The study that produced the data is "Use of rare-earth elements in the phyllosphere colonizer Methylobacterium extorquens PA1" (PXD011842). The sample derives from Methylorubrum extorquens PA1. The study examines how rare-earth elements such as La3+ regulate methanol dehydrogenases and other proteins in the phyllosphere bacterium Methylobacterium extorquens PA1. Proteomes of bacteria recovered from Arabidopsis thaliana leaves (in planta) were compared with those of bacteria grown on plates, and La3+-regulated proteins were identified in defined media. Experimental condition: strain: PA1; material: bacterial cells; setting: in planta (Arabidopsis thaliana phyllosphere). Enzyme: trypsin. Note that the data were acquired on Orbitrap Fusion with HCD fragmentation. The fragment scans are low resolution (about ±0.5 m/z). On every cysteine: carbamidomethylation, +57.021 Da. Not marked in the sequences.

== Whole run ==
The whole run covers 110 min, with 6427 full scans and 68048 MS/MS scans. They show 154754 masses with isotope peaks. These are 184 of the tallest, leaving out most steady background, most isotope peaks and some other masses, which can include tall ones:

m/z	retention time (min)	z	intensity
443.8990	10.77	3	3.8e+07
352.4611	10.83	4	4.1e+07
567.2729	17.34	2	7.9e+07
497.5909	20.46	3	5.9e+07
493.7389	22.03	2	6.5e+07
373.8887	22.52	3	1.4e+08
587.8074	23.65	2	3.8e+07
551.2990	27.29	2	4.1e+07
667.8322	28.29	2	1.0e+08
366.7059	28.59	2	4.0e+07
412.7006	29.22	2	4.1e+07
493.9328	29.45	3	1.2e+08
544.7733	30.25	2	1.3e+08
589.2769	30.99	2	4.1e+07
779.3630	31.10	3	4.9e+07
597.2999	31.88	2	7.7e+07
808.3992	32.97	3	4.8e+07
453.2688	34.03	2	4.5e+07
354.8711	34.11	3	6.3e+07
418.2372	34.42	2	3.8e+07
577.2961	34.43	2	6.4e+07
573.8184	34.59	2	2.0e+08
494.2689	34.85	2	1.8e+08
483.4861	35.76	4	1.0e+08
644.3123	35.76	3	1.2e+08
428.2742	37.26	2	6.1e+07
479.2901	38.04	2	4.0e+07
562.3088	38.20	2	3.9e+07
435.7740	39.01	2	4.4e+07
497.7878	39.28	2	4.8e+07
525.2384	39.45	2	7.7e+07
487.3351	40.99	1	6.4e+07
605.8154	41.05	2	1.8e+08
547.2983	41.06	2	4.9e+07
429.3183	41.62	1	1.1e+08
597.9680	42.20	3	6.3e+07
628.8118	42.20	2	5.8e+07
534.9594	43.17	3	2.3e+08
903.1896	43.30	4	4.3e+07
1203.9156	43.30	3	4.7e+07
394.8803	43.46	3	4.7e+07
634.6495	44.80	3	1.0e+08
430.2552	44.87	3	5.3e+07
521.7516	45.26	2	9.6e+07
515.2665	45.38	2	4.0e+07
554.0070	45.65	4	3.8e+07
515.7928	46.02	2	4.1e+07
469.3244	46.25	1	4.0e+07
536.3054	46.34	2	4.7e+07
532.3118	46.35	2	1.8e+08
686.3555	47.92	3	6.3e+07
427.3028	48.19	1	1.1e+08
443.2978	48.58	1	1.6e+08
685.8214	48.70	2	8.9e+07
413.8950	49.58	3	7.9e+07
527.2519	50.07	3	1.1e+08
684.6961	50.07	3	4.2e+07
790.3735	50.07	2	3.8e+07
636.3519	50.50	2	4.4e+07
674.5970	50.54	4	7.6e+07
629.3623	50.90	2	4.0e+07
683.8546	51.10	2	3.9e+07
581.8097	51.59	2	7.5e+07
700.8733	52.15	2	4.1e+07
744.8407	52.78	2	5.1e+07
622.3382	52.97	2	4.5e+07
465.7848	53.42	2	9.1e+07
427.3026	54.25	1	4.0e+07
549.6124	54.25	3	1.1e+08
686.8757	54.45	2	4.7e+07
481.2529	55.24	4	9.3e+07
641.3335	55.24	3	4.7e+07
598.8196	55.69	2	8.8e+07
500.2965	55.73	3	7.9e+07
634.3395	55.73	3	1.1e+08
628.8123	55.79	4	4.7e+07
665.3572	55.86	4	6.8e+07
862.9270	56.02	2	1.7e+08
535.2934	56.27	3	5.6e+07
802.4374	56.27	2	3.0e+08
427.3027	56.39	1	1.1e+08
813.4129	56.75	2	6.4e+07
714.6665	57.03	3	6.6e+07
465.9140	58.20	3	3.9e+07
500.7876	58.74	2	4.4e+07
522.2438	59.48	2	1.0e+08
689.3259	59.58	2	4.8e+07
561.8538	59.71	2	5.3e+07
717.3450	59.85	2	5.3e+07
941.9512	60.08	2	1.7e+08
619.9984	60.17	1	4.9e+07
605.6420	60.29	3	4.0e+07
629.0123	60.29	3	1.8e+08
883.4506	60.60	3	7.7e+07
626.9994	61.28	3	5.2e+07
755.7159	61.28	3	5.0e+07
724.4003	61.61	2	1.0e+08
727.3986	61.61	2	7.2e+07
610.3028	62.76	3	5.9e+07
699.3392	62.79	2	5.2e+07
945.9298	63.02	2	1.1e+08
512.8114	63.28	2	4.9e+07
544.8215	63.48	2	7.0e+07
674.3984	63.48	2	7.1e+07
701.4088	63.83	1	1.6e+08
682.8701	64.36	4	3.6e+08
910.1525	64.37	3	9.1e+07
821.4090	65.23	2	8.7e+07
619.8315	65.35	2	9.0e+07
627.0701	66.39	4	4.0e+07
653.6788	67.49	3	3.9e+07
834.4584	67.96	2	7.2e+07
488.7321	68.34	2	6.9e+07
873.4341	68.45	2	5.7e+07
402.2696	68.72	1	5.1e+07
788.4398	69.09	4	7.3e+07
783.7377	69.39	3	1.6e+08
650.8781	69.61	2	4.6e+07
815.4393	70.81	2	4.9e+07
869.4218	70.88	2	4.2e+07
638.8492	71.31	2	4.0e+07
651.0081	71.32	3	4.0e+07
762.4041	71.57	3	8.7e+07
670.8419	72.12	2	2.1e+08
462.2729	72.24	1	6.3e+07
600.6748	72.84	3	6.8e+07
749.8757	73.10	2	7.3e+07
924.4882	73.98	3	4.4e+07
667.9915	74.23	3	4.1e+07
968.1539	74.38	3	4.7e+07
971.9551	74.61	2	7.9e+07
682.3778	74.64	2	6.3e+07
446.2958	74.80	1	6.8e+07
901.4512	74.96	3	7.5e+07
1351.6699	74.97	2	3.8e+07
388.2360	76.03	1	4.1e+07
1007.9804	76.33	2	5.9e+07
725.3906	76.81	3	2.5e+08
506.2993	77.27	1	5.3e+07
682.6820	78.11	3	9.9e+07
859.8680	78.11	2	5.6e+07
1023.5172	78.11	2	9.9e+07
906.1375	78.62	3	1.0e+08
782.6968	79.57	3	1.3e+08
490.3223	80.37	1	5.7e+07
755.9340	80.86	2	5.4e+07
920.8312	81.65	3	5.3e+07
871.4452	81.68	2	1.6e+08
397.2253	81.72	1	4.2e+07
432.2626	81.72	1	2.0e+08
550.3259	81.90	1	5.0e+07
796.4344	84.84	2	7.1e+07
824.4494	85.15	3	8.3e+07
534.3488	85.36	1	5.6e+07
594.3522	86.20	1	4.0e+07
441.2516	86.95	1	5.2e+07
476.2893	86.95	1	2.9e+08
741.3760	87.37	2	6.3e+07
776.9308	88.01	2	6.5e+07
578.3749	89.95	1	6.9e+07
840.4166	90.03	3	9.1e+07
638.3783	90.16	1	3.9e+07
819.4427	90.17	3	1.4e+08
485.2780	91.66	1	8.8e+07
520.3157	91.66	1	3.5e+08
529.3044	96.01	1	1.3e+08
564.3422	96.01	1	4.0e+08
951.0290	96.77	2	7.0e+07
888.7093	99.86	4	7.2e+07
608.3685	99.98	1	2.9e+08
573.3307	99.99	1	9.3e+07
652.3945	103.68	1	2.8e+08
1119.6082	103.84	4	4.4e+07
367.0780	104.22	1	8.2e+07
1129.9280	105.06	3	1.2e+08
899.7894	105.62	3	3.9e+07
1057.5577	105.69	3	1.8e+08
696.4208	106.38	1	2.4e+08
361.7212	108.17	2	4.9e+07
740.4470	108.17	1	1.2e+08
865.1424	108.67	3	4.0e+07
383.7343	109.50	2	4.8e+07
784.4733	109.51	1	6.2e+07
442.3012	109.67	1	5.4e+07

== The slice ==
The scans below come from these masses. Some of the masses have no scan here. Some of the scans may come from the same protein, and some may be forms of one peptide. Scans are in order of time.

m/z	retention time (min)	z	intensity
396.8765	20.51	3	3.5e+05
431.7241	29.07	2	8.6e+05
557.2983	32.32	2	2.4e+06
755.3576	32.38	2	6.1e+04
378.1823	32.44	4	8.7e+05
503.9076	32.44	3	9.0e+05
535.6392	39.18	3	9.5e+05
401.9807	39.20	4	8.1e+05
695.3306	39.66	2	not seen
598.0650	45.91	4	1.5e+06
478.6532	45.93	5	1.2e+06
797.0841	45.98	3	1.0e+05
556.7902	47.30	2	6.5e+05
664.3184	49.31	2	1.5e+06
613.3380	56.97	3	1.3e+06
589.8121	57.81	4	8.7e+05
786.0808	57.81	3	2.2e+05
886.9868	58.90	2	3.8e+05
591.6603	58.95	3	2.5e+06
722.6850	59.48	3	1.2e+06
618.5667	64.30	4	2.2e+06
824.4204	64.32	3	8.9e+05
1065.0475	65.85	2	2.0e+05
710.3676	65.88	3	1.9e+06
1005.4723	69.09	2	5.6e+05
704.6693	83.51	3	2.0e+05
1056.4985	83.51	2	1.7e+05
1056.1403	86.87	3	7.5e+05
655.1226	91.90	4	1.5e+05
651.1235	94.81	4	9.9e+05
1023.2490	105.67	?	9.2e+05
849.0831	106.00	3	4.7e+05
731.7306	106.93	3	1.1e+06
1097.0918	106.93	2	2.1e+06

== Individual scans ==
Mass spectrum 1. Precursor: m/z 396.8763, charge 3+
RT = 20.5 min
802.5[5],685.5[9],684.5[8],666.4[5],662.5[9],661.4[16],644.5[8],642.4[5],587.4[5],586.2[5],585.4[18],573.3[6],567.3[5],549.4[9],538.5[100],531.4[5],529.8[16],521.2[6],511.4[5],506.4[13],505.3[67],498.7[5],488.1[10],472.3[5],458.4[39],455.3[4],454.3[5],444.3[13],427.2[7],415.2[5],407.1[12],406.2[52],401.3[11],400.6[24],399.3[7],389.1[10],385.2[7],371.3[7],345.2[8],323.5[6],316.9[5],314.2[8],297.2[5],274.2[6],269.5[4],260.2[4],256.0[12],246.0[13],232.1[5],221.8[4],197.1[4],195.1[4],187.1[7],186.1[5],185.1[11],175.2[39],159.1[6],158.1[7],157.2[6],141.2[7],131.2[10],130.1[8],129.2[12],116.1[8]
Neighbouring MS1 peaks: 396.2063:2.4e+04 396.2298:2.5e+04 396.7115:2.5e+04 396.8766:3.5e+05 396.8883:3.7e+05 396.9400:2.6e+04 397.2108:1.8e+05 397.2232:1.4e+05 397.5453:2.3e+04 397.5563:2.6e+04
Annotated peaks:
y1 175.2
y3 345.2
y4 444.3
y5 573.3
y6 644.5
y7^2 400.6
y9^2 538.5
b3 389.1
y1-17 158.1
a2 246.0
y8^2 or b8^2 458.4
Peptide: LCDRAEVAVR
Conf.: confident
From: Glutamate synthase [NADPH] large chain (BK022_15095, A0A1S1P404, Methylorubrum extorquens)

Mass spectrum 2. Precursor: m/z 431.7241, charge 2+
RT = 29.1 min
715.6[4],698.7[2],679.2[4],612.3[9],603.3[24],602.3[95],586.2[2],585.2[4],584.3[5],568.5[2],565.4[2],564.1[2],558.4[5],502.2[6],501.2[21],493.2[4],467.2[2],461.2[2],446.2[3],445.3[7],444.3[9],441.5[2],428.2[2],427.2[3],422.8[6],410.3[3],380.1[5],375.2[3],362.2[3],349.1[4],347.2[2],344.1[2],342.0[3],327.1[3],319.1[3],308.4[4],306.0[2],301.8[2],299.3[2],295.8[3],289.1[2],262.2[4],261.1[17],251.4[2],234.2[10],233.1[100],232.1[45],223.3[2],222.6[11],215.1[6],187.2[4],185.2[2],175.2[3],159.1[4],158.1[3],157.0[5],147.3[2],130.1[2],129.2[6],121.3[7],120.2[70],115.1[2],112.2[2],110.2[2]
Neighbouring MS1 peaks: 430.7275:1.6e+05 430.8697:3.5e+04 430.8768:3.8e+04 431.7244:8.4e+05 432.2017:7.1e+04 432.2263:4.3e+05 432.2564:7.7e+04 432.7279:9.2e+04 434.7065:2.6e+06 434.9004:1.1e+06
Annotated peaks:
y1 175.2
y2 232.1
y3 347.2
y4 444.3
y4^2 222.6
y5 501.2
y6 602.3
b2 261.1
b3 362.2
y6-18 584.3
b3-18 344.1
a2 233.1
y5 13C 502.2
y6 13C 603.3
Peptide: FITGPDGR
Conf.: confident
From: Glutamate synthase [NADPH] large chain (BK022_15095, A0A1S1P404, Methylorubrum extorquens)

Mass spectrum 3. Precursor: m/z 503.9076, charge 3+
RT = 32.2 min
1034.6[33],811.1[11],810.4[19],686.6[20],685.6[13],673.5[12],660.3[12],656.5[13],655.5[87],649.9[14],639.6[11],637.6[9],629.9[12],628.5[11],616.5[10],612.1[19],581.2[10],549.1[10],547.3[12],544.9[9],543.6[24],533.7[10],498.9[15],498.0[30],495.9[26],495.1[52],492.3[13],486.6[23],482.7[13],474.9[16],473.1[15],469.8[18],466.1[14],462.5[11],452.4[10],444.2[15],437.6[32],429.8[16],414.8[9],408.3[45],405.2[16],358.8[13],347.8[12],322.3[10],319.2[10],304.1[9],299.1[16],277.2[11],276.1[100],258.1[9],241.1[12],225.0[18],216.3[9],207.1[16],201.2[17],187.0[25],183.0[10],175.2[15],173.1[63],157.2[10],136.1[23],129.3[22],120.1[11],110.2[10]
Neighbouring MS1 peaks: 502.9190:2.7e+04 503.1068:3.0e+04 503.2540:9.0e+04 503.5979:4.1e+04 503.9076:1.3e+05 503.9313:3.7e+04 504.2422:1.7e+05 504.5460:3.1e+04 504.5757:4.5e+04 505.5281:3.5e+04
Annotated peaks:
y1 175.2
y2 276.1
y5^2 347.8
y6^2 405.2
y7^2 469.8
y8^2 543.6
y9^2 612.1
y9^3 408.3
y10^2 655.5
y10^3 437.6
b2 201.2
b8^2 486.6
y1-18 157.2
a2 173.1
prec-18^3 498.0
H immonium 110.2
F immonium 120.1
Peptide: SISHFEDRFDTR
Conf.: confident
From: Glutamate synthase [NADPH] large chain (BK022_15095, A0A1S1P404, Methylorubrum extorquens)

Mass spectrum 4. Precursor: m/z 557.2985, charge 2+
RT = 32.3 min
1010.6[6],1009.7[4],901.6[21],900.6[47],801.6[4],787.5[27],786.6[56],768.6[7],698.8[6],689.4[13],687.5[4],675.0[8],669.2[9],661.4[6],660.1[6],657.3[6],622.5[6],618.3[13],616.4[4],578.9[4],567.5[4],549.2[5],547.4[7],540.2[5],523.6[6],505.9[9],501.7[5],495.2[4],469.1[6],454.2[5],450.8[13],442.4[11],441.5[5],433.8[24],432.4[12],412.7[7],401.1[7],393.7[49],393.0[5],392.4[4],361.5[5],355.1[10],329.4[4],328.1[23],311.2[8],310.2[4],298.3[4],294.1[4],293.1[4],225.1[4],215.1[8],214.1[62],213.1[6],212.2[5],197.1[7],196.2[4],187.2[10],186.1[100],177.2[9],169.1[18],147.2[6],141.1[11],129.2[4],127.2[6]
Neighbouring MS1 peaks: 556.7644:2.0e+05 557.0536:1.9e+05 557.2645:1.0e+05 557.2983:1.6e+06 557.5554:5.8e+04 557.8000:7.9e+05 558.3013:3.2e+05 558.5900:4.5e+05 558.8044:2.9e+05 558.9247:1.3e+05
Annotated peaks:
y1 147.2
y4 432.4
y5 547.4
y6 618.3
y7 689.4
y8 786.6
y8^2 393.7
y9 900.6
y9^2 450.8
b2 214.1
b3 328.1
y1-18 129.2
b2-18 196.2
b2-17 197.1
b3-18 310.2
b3-17 311.2
b6-18 549.2
a2 186.1
y8 13C 787.5
y9 13C 901.6
Peptide: NVNPAADVSVK
Conf.: confident
From: Glutamate synthase [NADPH] large chain (BK022_15095, A0A1S1P404, Methylorubrum extorquens)

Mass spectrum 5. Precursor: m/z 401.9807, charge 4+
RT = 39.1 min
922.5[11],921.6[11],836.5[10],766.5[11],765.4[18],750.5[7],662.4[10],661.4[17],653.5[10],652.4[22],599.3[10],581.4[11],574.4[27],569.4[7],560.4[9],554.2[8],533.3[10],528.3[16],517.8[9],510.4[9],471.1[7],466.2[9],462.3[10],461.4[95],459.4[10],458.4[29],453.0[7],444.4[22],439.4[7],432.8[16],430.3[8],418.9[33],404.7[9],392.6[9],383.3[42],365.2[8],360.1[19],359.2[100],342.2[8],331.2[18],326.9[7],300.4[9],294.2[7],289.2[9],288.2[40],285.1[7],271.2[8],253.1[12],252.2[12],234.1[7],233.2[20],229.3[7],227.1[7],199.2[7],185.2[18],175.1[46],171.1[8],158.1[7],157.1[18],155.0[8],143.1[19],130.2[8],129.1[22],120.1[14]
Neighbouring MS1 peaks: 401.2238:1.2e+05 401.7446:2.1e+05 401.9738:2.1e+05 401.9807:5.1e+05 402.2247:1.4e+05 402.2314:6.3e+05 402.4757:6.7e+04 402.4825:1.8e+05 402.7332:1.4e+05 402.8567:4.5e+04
Annotated peaks:
y1 175.1
y2 288.2
y3 359.2
y4 458.4
y5^2 294.2
b4 554.2
b6 765.4
b7^2 432.8
b8 921.6
b8^2 461.4
b10^2 574.4
y1-18 157.1
y2-17 271.2
y3-17 342.2
y5-18 569.4
a2 233.2
b6^2 or b10^3 383.3
F immonium 120.1
y3 13C 360.1
y4 13C 459.4
b6 13C 766.5
Peptide: LFHRPNVGPEVAIR
Conf.: confident
From: Glutamate synthase [NADPH] large chain (BK022_15095, A0A1S1P404, Methylorubrum extorquens)

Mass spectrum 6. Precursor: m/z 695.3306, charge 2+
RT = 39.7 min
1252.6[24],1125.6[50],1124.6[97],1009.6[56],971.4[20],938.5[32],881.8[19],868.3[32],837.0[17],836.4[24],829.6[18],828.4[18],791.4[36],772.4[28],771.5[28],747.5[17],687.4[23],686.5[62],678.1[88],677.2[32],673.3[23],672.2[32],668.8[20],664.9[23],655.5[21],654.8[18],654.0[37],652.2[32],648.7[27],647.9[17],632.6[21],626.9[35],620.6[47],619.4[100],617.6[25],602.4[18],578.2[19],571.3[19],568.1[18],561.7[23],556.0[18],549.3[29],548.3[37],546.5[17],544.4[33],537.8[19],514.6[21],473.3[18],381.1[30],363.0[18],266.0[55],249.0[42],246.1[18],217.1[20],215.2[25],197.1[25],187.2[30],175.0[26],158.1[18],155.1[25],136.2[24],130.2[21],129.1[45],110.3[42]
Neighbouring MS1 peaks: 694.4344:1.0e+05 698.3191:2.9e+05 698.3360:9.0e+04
Annotated peaks:
y1 175.0
y4 548.3
y5 619.4
y7 791.4
y8 938.5
y9 1009.6
y10 1124.6
y11 1252.6
y11^2 626.9
b2 266.0
b3 381.1
b7 771.5
y1-17 158.1
y5-17 602.4
b2-17 249.0
a5 571.3
prec-18^2 686.5
Y immonium 136.2
y5 13C 620.6
y10 13C 1125.6
Peptide: HQDAFGDAPIYR
Conf.: confident
From: Glutamate synthase [NADPH] large chain (BK022_15095, A0A1S1P404, Methylorubrum extorquens)

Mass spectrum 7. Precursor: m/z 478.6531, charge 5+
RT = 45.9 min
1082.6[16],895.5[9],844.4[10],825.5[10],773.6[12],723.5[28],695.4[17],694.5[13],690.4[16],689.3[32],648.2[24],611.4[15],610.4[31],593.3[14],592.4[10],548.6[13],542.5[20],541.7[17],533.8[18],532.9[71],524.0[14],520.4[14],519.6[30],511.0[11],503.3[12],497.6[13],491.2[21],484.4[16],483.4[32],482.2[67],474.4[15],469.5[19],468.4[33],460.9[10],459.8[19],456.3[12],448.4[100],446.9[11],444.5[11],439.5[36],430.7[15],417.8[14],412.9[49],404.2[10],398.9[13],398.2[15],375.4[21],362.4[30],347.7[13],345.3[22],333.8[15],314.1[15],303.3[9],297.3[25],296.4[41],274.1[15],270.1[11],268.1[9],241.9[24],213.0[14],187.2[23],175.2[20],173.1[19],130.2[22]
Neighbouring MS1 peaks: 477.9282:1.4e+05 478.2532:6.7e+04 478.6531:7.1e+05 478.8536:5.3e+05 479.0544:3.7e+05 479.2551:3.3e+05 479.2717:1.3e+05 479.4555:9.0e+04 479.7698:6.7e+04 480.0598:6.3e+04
Annotated peaks:
y1 175.2
y2 274.1
y3 345.3
y4 482.2
y4^2 241.9
y5 610.4
y6 723.5
y6^2 362.4
y7^2 412.9
y8 895.5
y8^2 448.4
y10^2 548.6
b2 270.1
b4 456.3
b6 694.5
b6^2 347.7
b9 1082.6
y5-18 592.4
y5-17 593.3
b12-18^2 689.3
y5 13C 611.4
Peptide: LRGETHTWTPDTVATLQHAVR
Conf.: confident
From: Glutamate synthase [NADPH] large chain (BK022_15095, A0A1S1P404, Methylorubrum extorquens)

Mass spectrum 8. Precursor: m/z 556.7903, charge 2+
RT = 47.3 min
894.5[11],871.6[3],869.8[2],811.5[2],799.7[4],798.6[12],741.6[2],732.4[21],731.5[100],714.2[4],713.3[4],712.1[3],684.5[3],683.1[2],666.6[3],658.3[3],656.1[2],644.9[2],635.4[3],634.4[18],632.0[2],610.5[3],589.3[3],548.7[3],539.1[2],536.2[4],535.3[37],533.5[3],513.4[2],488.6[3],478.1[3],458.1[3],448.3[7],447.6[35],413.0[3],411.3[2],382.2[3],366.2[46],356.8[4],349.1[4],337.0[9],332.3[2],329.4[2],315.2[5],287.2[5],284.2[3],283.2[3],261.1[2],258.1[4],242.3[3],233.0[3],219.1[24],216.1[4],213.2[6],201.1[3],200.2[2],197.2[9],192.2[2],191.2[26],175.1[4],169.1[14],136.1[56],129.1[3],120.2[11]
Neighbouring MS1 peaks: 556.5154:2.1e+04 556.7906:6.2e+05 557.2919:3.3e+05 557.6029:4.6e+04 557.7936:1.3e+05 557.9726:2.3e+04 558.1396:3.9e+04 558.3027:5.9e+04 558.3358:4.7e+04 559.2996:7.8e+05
Annotated peaks:
y1 175.1
y4 448.3
y5 535.3
y6 634.4
y7 731.5
y7^2 366.2
y8 894.5
y8^2 447.6
b2 219.1
b3 382.2
y3-17 332.3
y7-18 713.3
b2-18 201.1
a2 191.2
F immonium 120.2
Y immonium 136.1
y5 13C 536.2
y6 13C 635.4
y7 13C 732.4
Peptide: AFYPVSVSSR
Conf.: confident
From: Glutamate synthase [NADPH] large chain (BK022_15095, A0A1S1P404, Methylorubrum extorquens)

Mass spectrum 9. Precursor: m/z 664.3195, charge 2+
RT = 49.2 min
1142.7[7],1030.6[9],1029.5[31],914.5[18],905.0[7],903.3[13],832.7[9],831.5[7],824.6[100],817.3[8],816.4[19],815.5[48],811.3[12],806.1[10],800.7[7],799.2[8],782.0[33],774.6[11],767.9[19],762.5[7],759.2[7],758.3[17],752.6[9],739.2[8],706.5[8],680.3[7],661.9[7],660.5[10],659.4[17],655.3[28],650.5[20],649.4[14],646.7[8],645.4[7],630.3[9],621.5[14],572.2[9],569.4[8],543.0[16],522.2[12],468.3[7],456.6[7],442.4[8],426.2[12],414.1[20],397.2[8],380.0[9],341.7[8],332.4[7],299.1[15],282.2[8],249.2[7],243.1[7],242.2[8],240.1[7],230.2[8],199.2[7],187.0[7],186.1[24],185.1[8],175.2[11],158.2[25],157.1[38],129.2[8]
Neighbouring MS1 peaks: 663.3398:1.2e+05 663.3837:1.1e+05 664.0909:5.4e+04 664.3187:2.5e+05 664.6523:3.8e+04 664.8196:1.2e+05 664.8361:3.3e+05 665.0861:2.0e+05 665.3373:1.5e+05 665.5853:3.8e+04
Annotated peaks:
y1 175.2
y4 572.2
y6 758.3
y6^2 380.0
y7 815.5
y8 914.5
y9 1029.5
y10 1142.7
b2 186.1
b3 299.1
b4 414.1
y1-18 157.1
b3-17 282.2
b4-17 397.2
b8-17 739.2
prec-18^2 655.3
y6 13C 759.2
y7 13C 816.4
y9 13C 1030.6
Peptide: NALDVGGEYAYR
Conf.: confident
From: Glutamate synthase [NADPH] large chain (BK022_15095, A0A1S1P404, Methylorubrum extorquens)

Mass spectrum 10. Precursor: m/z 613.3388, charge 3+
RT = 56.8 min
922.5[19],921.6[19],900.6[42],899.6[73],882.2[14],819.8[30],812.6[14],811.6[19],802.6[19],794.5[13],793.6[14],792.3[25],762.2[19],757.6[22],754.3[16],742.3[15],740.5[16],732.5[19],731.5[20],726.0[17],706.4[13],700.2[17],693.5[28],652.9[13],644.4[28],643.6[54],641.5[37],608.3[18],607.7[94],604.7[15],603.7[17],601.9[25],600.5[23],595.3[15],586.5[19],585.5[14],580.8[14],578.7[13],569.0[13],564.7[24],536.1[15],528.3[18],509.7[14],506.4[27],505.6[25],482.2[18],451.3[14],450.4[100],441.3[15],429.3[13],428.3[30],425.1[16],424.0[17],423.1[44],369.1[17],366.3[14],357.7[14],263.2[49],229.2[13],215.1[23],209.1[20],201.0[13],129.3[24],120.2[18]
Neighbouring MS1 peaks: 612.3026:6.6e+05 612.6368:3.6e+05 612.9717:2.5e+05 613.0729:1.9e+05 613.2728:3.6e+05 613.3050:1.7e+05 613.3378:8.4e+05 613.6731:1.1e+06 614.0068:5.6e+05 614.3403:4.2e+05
Annotated peaks:
y6 731.5
y7 802.6
y8 899.6
y8^2 450.4
y10^2 564.7
y12^2 643.6
y13^2 700.2
y14^2 757.6
b7-18 693.5
prec-18^3 607.7
y8 13C 900.6
Peptide: QPVDISAVEPASEIVKR
Conf.: confident
From: Glutamate synthase [NADPH] large chain (BK022_15095, A0A1S1P404, Methylorubrum extorquens)

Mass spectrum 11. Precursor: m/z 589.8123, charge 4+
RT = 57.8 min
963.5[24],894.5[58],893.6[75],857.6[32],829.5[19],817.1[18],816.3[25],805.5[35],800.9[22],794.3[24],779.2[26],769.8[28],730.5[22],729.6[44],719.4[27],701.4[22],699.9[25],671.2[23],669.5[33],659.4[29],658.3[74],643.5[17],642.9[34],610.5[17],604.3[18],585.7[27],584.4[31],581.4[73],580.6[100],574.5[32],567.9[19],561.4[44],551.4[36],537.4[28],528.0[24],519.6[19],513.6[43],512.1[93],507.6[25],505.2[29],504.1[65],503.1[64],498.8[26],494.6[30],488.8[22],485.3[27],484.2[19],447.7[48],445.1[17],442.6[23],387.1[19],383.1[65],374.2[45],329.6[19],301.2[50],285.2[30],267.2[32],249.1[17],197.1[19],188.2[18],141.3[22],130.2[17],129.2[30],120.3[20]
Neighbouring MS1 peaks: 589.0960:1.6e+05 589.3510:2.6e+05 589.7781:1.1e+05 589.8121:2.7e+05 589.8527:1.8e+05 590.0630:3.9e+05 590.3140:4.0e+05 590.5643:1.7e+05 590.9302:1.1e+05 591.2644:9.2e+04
Annotated peaks:
y5 561.4
y7 729.6
y9 857.6
b5 551.4
b10^2 512.1
b12^2 642.9
b16^2 779.2
y12-18^2 528.0
b14^2 or b22^3 699.9
F immonium 120.3
y7 13C 730.5
Peptide: ARADHITISGFDGGTGAAPLTSIK
Conf.: confident
From: Glutamate synthase [NADPH] large chain (BK022_15095, A0A1S1P404, Methylorubrum extorquens)

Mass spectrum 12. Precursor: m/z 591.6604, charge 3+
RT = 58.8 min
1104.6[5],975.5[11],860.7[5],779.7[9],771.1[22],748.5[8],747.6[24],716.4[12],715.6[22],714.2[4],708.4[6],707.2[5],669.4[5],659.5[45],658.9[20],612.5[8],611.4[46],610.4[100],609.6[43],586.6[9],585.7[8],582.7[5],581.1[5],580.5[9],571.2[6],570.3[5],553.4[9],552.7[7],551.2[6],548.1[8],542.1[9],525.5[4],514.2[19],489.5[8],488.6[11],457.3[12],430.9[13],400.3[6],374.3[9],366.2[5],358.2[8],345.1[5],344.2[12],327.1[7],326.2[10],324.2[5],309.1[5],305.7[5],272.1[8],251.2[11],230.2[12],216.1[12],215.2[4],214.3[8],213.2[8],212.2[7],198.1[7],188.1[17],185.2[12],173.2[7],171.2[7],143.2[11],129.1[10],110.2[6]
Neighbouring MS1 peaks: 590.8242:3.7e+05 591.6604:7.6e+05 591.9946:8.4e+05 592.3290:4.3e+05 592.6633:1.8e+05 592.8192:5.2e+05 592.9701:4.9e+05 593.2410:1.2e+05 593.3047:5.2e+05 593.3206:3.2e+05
Annotated peaks:
y2 272.1
y3 400.3
y5 610.4
y5^2 305.7
y6^2 374.3
y7 860.7
y7^2 430.9
y8 975.5
y8^2 488.6
y9 1104.6
y9^2 552.7
y10^2 609.6
y11^2 658.9
y12^2 715.6
y13^2 779.7
b2 216.1
b3 344.2
b4 457.3
b6 669.4
b2-18 198.1
a2 188.1
b3-18 or y8^3 326.2
b9^2 or y13-18^3 514.2
prec-18^3 585.7
H immonium 110.2
y5 13C 611.4
Peptide: NTQIVLEDLHPIQPR
Conf.: confident
From: Glutamate synthase [NADPH] large chain (BK022_15095, A0A1S1P404, Methylorubrum extorquens)

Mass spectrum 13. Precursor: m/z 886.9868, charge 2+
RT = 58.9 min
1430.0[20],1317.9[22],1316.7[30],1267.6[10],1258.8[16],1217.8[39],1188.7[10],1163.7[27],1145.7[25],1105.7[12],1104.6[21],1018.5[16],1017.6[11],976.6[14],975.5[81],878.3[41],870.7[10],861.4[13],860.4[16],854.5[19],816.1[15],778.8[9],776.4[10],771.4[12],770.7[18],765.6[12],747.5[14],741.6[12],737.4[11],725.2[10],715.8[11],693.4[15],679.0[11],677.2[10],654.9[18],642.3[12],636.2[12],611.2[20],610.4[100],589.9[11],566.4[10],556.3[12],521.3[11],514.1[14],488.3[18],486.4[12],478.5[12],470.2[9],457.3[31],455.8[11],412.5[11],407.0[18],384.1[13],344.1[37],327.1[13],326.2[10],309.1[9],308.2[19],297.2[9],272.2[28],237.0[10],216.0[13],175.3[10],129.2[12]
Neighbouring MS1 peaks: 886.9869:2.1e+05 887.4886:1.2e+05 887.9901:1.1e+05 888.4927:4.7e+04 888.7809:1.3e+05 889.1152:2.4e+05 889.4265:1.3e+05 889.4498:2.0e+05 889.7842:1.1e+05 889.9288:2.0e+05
The same neutral mass as scan 12, in a different charge state and at about the same time. Shared peaks include that scan's b3, b4, y2, y5, y7, y8, y8^2 and y9.
Annotated peaks:
y1 175.3
y2 272.2
y5 610.4
y6 747.5
y7 860.4
y8 975.5
y8^2 488.3
y9 1104.6
y10 1217.8
y11 1316.7
y12 1430.0
b2 216.0
b3 344.1
b4 457.3
b5 556.3
b10 1163.7
b3-18 326.2
b3-17 327.1
b10-18 1145.7
prec-18^2 878.3
y5 13C 611.2
y8 13C 976.6
y9 13C 1105.7
y11 13C 1317.9
Peptide: NTQIVLEDLHPIQPR
Conf.: confident
From: Glutamate synthase [NADPH] large chain (BK022_15095, A0A1S1P404, Methylorubrum extorquens)

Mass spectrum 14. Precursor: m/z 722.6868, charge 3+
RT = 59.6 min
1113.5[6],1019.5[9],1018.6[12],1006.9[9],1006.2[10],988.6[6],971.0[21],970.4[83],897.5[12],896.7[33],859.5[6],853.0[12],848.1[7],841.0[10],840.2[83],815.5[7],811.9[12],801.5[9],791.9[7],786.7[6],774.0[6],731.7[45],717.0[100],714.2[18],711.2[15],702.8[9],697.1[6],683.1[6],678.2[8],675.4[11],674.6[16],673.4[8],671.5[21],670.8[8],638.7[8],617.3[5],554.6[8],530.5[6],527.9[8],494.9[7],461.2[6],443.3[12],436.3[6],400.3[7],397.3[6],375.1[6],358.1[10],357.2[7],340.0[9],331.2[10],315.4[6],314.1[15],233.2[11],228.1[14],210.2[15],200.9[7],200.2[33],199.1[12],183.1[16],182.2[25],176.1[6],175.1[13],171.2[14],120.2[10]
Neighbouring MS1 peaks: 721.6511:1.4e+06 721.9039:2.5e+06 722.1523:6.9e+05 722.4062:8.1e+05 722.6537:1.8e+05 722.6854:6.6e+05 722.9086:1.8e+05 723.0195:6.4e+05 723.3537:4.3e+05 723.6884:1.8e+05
Annotated peaks:
y1 175.1
y2 331.2
y5^2 340.0
y7^2 461.2
y12^2 683.1
y13^2 731.7
y14^2 811.9
y15^2 840.2
y16^2 896.7
y17^2 970.4
b2 228.1
b3 375.1
b10^2 530.5
y2-17 314.1
y3-17 443.3
b2-18 210.2
b3-18 357.2
b3-17 358.1
b11-17 1113.5
a2 200.2
prec-18^3 717.0
F immonium 120.2
Peptide: QVFIGCPASVADQDAFERR
Conf.: confident
From: Glutamate synthase [NADPH] large chain (BK022_15095, A0A1S1P404, Methylorubrum extorquens)

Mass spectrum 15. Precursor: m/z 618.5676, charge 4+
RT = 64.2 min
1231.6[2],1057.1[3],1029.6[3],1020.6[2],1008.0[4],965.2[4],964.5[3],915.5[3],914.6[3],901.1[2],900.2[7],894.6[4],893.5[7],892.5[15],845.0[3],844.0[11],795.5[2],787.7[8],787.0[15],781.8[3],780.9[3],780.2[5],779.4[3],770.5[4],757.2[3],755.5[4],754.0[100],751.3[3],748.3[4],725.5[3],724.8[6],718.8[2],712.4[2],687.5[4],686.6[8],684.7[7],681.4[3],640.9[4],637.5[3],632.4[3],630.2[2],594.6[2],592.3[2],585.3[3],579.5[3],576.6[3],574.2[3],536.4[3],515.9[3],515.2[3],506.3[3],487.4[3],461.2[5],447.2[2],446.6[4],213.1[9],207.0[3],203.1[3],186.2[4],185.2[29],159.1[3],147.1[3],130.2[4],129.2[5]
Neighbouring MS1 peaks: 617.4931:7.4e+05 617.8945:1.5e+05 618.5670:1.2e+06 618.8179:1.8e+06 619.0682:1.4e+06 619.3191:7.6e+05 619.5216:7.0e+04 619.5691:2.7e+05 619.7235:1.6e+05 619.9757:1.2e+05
Annotated peaks:
y1 147.1
y5 632.4
y6 795.5
y7 892.5
y8 1029.6
y14^2 779.4
y16^2 900.2
y17^2 964.5
y20^3 754.0
y21^3 787.0
b2 213.1
b8 914.6
a2 185.2
y12^2 or b13^2 686.6
W immonium 159.1
y7 13C 893.5
Peptide: IVSDEEIKGELASAHPYAEWVK
Conf.: confident
From: Glutamate synthase [NADPH] large chain (BK022_15095, A0A1S1P404, Methylorubrum extorquens)

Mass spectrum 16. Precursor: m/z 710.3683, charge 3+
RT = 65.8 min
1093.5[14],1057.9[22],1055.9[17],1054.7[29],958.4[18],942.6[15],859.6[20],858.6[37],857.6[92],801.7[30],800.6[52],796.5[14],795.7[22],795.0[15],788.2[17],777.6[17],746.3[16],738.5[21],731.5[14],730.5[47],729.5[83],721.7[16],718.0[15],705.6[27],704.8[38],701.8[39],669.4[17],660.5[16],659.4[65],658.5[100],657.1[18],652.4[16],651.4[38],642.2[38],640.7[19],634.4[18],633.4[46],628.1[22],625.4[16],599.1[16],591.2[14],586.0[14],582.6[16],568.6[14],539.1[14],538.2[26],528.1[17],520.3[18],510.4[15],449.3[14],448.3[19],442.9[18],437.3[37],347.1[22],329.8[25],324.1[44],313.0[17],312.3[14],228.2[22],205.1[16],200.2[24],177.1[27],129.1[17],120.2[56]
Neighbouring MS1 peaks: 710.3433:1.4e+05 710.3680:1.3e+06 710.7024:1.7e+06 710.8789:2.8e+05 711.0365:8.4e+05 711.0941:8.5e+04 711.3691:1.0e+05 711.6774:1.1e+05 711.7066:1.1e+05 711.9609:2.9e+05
Relative to scan 11, this peptide measures about 227.14 Da lighter. Shared peaks include that scan's y7 and y9. Shifted by that mass: that scan's b5 to 324.1 (b3 here).
Annotated peaks:
y4 448.3
y6 658.5
y6^2 329.8
y7 729.5
y8 800.6
y9 857.6
b3 324.1
b4 437.3
b5 538.2
b6 651.4
b7 738.5
b9 942.6
y12-18 1054.7
b5-18 520.3
b6-18 633.4
b13-18^2 628.1
a5 510.4
prec-18^3 704.8
F immonium 120.2
b6-18 13C 634.4
b6 13C 652.4
y7 13C 730.5
y8 13C 801.7
y9 13C 858.6
Peptide: ADHITISGFDGGTGAAPLTSIK
Conf.: confident
From: Glutamate synthase [NADPH] large chain (BK022_15095, A0A1S1P404, Methylorubrum extorquens)

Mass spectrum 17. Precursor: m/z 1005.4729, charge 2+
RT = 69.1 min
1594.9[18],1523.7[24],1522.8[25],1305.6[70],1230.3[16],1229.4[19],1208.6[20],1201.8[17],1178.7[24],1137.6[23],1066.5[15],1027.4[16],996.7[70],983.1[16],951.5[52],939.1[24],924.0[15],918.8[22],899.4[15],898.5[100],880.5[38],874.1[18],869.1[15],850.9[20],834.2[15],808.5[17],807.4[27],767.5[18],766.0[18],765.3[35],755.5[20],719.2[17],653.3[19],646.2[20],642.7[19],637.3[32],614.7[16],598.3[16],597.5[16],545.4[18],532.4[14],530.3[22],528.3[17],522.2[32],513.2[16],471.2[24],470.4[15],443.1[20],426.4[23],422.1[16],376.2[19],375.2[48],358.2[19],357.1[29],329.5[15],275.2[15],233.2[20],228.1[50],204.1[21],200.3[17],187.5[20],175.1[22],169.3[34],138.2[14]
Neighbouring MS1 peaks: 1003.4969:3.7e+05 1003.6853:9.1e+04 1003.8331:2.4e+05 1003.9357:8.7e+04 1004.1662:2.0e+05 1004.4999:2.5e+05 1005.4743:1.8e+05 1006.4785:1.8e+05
Against scan 14, this peptide measures about 156.11 Da lighter. Shared peaks include that scan's b2, b3 and y1. Shifted by that mass, divided by the ion's charge: that scan's y13^2 to 653.3 (y12^2 here).
Annotated peaks:
y1 175.1
y4 522.2
y5 637.3
y6 765.3
y7 880.5
y8 951.5
y10 1137.6
y11 1208.6
y12 1305.6
y12^2 653.3
y14 1522.8
b2 228.1
b3 375.2
b5 545.4
b4-18 470.4
b4-17 471.2
b5-17 528.3
a2 200.3
prec-18^2 996.7
y14 13C 1523.7
Peptide: QVFIGCPASVADQDAFER
Conf.: confident
From: Glutamate synthase [NADPH] large chain (BK022_15095, A0A1S1P404, Methylorubrum extorquens)

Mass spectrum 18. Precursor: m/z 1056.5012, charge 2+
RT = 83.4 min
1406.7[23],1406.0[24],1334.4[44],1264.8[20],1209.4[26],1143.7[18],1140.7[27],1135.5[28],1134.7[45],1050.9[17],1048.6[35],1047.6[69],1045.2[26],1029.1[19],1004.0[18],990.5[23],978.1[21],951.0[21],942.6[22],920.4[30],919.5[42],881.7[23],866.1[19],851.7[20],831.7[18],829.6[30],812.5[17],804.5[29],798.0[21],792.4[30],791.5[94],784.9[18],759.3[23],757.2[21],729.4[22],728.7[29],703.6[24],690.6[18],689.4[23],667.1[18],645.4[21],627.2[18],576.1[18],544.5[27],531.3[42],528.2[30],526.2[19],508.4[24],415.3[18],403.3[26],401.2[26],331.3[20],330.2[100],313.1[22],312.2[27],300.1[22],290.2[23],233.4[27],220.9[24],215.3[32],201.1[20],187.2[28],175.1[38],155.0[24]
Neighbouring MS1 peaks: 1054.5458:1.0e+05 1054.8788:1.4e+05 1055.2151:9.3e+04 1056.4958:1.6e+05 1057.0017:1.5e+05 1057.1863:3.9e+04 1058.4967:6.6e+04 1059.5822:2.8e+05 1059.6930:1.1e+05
Annotated peaks:
y1 175.1
y2 290.2
y3 403.3
y5 531.3
y7 791.5
y9 919.5
y10 990.5
y12 1134.7
y14 1334.4
y15^2 703.6
y16^2 784.9
b2 215.3
b3 330.2
b5 544.5
b3-18 312.2
b6-18 689.4
b8-18 831.7
a2 187.2
a4 415.3
y7 13C 792.4
y9 13C 920.4
y12 13C 1135.5
Peptide: TLDITYAAESGAGAMEGALDR
Conf.: confident
From: Glutamate synthase [NADPH] large chain (BK022_15095, A0A1S1P404, Methylorubrum extorquens)

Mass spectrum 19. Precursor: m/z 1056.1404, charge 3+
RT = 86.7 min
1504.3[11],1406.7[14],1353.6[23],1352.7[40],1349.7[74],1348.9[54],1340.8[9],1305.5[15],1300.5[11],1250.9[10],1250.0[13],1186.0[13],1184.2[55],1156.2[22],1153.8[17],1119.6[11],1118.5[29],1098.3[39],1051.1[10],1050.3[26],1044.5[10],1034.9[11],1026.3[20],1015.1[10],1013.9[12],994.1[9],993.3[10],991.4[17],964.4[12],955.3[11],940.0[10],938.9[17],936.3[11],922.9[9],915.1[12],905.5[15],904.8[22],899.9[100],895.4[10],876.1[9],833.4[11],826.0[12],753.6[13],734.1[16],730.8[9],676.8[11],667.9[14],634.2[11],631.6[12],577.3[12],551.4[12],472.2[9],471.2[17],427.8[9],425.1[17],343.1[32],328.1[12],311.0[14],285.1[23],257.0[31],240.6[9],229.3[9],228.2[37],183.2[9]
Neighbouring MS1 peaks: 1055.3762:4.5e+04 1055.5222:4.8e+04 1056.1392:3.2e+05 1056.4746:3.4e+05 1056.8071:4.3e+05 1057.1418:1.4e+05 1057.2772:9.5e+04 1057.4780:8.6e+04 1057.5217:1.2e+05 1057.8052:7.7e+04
Annotated peaks:
y4 551.4
y9 1118.5
y11 1352.7
y11^2 676.8
y15^2 904.8
y19^2 1098.3
y21^2 1184.2
y22^2 1250.0
y24^2 1348.9
y24^3 899.9
b3 228.2
b4 285.1
b6 471.2
b22-18^2 or y8-17 1044.5
prec-18^3 1050.3
y9 13C 1119.6
y11 13C 1353.6
Peptide: GAVGADPTMGDGCGILTQIPHGFFSEECSR
Conf.: fairly confident
From: Glutamate synthase [NADPH] large chain (BK022_15095, A0A1S1P404, Methylorubrum extorquens)

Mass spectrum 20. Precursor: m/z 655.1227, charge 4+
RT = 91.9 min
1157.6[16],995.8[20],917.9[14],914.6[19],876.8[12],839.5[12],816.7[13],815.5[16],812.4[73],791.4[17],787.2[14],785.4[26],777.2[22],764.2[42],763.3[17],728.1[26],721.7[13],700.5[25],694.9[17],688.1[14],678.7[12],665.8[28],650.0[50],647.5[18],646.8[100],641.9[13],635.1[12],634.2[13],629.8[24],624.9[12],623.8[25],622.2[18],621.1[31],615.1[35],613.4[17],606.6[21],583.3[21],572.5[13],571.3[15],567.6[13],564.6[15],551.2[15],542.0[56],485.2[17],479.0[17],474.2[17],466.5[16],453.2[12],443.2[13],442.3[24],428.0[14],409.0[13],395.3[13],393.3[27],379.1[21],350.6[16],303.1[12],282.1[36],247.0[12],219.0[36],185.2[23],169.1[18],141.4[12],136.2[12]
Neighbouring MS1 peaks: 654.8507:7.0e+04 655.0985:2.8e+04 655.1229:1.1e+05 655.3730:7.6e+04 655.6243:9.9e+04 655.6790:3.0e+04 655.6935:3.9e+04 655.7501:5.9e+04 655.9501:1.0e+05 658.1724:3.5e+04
Annotated peaks:
y4 564.6
y6 815.5
y7 914.6
y11^2 615.1
y13^2 728.1
y15^2 812.4
y15^3 542.0
y22^3 791.4
b2 247.0
b7 785.4
b7^2 393.3
a2 219.0
Y immonium 136.2
Peptide: M[Oxidation]VGPDRIPIPALLATAAVHNYLIR
Conf.: confident
From: Glutamate synthase [NADPH] large chain (BK022_15095, A0A1S1P404, Methylorubrum extorquens)

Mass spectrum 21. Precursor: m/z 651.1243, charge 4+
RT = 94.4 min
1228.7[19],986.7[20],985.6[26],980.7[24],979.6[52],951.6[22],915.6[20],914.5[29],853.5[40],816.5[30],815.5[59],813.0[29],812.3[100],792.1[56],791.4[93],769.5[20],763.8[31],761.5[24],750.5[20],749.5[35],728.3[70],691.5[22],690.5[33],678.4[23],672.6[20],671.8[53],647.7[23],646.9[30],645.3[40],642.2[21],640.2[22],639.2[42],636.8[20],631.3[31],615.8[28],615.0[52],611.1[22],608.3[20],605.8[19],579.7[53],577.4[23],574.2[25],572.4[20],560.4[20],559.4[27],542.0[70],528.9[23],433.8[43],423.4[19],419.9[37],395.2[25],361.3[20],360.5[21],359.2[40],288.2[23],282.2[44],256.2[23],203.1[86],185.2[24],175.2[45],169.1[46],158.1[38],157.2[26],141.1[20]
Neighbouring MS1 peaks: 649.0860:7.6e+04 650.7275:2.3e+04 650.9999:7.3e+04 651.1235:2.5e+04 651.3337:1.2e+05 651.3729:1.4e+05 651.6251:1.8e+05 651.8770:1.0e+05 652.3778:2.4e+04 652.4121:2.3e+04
Compared with scan 20, this peptide measures about 15.99 Da lighter. Shared peaks include scan 20's y6, y7, y11^2, y13^2, y15^2, y15^3 and y22^3. Moved by the same mass: scan 20's b7 to 769.5.
Annotated peaks:
y1 175.2
y5 678.4
y6 815.5
y7 914.5
y8 985.6
y9^2 528.9
y11 1228.7
y11^2 615.0
y12^2 671.8
y13^2 728.3
y14^2 763.8
y15^2 812.3
y15^3 542.0
y22^3 791.4
b7 769.5
b8^2 433.8
b9 979.6
b12^2 631.3
b19^3 642.2
y1-18 157.2
a2 203.1
a9 951.6
y2 or b3 288.2
y16^3 or y10^2 579.7
prec-18^4 646.9
y6 13C 816.5
y7 13C 915.6
b9 13C 980.7
y8 13C 986.7
Peptide: MVGPDRIPIPALLATAAVHNYLIR
Conf.: confident
From: Glutamate synthase [NADPH] large chain (BK022_15095, A0A1S1P404, Methylorubrum extorquens)

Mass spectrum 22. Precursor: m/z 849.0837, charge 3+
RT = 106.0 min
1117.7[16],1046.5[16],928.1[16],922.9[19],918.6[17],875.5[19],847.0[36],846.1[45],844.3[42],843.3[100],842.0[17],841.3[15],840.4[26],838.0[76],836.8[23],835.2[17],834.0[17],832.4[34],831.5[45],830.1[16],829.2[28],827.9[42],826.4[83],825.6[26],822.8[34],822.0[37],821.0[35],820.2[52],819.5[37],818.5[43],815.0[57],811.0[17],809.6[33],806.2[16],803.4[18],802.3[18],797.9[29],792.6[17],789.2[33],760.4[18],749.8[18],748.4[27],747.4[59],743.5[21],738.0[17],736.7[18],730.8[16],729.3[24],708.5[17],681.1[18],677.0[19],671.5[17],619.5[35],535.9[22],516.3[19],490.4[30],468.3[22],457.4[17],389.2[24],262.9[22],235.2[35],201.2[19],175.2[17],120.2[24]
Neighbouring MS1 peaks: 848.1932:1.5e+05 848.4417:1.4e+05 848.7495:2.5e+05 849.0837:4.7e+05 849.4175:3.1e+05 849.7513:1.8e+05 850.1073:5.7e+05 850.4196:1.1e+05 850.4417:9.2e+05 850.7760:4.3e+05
Annotated peaks:
y1 175.2
y3 389.2
y4 490.4
y5 619.5
y6 747.4
y7 818.5
y9 1046.5
y10 1117.7
y15^2 803.4
b15^2 749.8
a2 235.2
F immonium 120.2
y6 13C 748.4
Peptide: DFFGTATTVEGIGMAEVAQETTLR via the M+1 peak
Conf.: confident
From: Glutamate synthase [NADPH] large chain (BK022_15095, A0A1S1P404, Methylorubrum extorquens)

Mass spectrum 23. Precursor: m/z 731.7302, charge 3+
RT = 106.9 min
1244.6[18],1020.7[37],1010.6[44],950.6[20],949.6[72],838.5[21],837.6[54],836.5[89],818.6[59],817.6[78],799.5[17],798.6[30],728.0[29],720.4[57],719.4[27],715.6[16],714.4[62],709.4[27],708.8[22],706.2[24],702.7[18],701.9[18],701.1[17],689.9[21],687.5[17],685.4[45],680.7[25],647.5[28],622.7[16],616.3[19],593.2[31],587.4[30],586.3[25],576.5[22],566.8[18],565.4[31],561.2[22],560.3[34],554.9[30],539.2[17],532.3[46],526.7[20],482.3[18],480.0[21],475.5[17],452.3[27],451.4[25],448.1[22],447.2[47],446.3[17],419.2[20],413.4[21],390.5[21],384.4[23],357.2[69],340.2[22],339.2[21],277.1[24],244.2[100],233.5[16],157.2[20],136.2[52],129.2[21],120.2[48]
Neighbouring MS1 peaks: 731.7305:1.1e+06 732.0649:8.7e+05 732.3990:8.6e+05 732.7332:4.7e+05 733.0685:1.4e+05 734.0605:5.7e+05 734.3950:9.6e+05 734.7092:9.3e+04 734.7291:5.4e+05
Annotated peaks:
y2 244.2
y3 357.2
y6^2 390.5
y7 836.5
y8 949.6
y8^2 475.5
y9 1020.7
y13^2 720.4
y15^2 817.6
b4 447.2
b5 560.3
b8^2 413.4
b10 1010.6
b11^2 587.4
b12 1244.6
b12^2 622.7
y1-18 129.2
y3-17 340.2
F immonium 120.2
Y immonium 136.2
y7 13C 837.6
y8 13C 950.6
Peptide: LGFELPPAGQYAIGQFFLPK
Conf.: confident
From: Glutamate synthase [NADPH] large chain (BK022_15095, A0A1S1P404, Methylorubrum extorquens)

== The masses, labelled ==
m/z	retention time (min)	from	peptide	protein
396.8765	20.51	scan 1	LCDRAEVAVR	Glutamate synthase [NADPH] large chain (A0A1S1P404)
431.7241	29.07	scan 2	FITGPDGR	Glutamate synthase [NADPH] large chain (A0A1S1P404)
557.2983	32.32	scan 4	NVNPAADVSVK	Glutamate synthase [NADPH] large chain (A0A1S1P404)
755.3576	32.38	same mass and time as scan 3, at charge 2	SISHFEDRFDTR	Glutamate synthase [NADPH] large chain (A0A1S1P404)
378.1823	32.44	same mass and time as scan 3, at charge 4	SISHFEDRFDTR	Glutamate synthase [NADPH] large chain (A0A1S1P404)
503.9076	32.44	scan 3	SISHFEDRFDTR	Glutamate synthase [NADPH] large chain (A0A1S1P404)
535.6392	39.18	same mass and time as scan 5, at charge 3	LFHRPNVGPEVAIR	Glutamate synthase [NADPH] large chain (A0A1S1P404)
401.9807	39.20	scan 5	LFHRPNVGPEVAIR	Glutamate synthase [NADPH] large chain (A0A1S1P404)
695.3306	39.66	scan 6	HQDAFGDAPIYR	Glutamate synthase [NADPH] large chain (A0A1S1P404)
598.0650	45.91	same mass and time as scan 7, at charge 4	LRGETHTWTPDTVATLQHAVR	Glutamate synthase [NADPH] large chain (A0A1S1P404)
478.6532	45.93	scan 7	LRGETHTWTPDTVATLQHAVR	Glutamate synthase [NADPH] large chain (A0A1S1P404)
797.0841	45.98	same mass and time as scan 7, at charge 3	LRGETHTWTPDTVATLQHAVR	Glutamate synthase [NADPH] large chain (A0A1S1P404)
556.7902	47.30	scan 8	AFYPVSVSSR	Glutamate synthase [NADPH] large chain (A0A1S1P404)
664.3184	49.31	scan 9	NALDVGGEYAYR	Glutamate synthase [NADPH] large chain (A0A1S1P404)
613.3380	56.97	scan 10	QPVDISAVEPASEIVKR	Glutamate synthase [NADPH] large chain (A0A1S1P404)
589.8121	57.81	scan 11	ARADHITISGFDGGTGAAPLTSIK	Glutamate synthase [NADPH] large chain (A0A1S1P404)
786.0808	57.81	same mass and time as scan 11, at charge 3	ARADHITISGFDGGTGAAPLTSIK	Glutamate synthase [NADPH] large chain (A0A1S1P404)
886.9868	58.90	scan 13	NTQIVLEDLHPIQPR	Glutamate synthase [NADPH] large chain (A0A1S1P404)
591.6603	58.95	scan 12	NTQIVLEDLHPIQPR	Glutamate synthase [NADPH] large chain (A0A1S1P404)
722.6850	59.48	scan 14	QVFIGCPASVADQDAFERR	Glutamate synthase [NADPH] large chain (A0A1S1P404)
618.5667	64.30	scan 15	IVSDEEIKGELASAHPYAEWVK	Glutamate synthase [NADPH] large chain (A0A1S1P404)
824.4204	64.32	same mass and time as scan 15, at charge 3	IVSDEEIKGELASAHPYAEWVK	Glutamate synthase [NADPH] large chain (A0A1S1P404)
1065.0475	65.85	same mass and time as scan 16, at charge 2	ADHITISGFDGGTGAAPLTSIK	Glutamate synthase [NADPH] large chain (A0A1S1P404)
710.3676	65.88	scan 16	ADHITISGFDGGTGAAPLTSIK	Glutamate synthase [NADPH] large chain (A0A1S1P404)
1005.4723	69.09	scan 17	QVFIGCPASVADQDAFER	Glutamate synthase [NADPH] large chain (A0A1S1P404)
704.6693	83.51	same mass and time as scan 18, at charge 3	TLDITYAAESGAGAMEGALDR	Glutamate synthase [NADPH] large chain (A0A1S1P404)
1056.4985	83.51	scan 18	TLDITYAAESGAGAMEGALDR	Glutamate synthase [NADPH] large chain (A0A1S1P404)
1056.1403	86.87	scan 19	GAVGADPTMGDGCGILTQIPHGFFSEECSR	Glutamate synthase [NADPH] large chain (A0A1S1P404)
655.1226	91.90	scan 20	M[Oxidation]VGPDRIPIPALLATAAVHNYLIR	Glutamate synthase [NADPH] large chain (A0A1S1P404)
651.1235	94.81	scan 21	MVGPDRIPIPALLATAAVHNYLIR	Glutamate synthase [NADPH] large chain (A0A1S1P404)
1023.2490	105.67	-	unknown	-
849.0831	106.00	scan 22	DFFGTATTVEGIGMAEVAQETTLR via the M+1 peak	Glutamate synthase [NADPH] large chain (A0A1S1P404)
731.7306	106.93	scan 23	LGFELPPAGQYAIGQFFLPK	Glutamate synthase [NADPH] large chain (A0A1S1P404)
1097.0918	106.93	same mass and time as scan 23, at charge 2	LGFELPPAGQYAIGQFFLPK	Glutamate synthase [NADPH] large chain (A0A1S1P404)

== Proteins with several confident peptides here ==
- Scans 1, 2, 3, 4, 5, 6, 7, 8, 9, 10, 11, 12, 13, 14, 15, 16, 17, 18, 19, 20, 21, 22 and 23: 21 peptides of Glutamate synthase [NADPH] large chain (BK022_15095, A0A1S1P404, Methylorubrum extorquens). These scans cover residues 82-131, 180-198, 220-229, 454-490, 612-654, 666-689, 793-861, 900-916, 958-965, 1053-1063, 1080-1103 and 1251-1264 of its 1572 residues.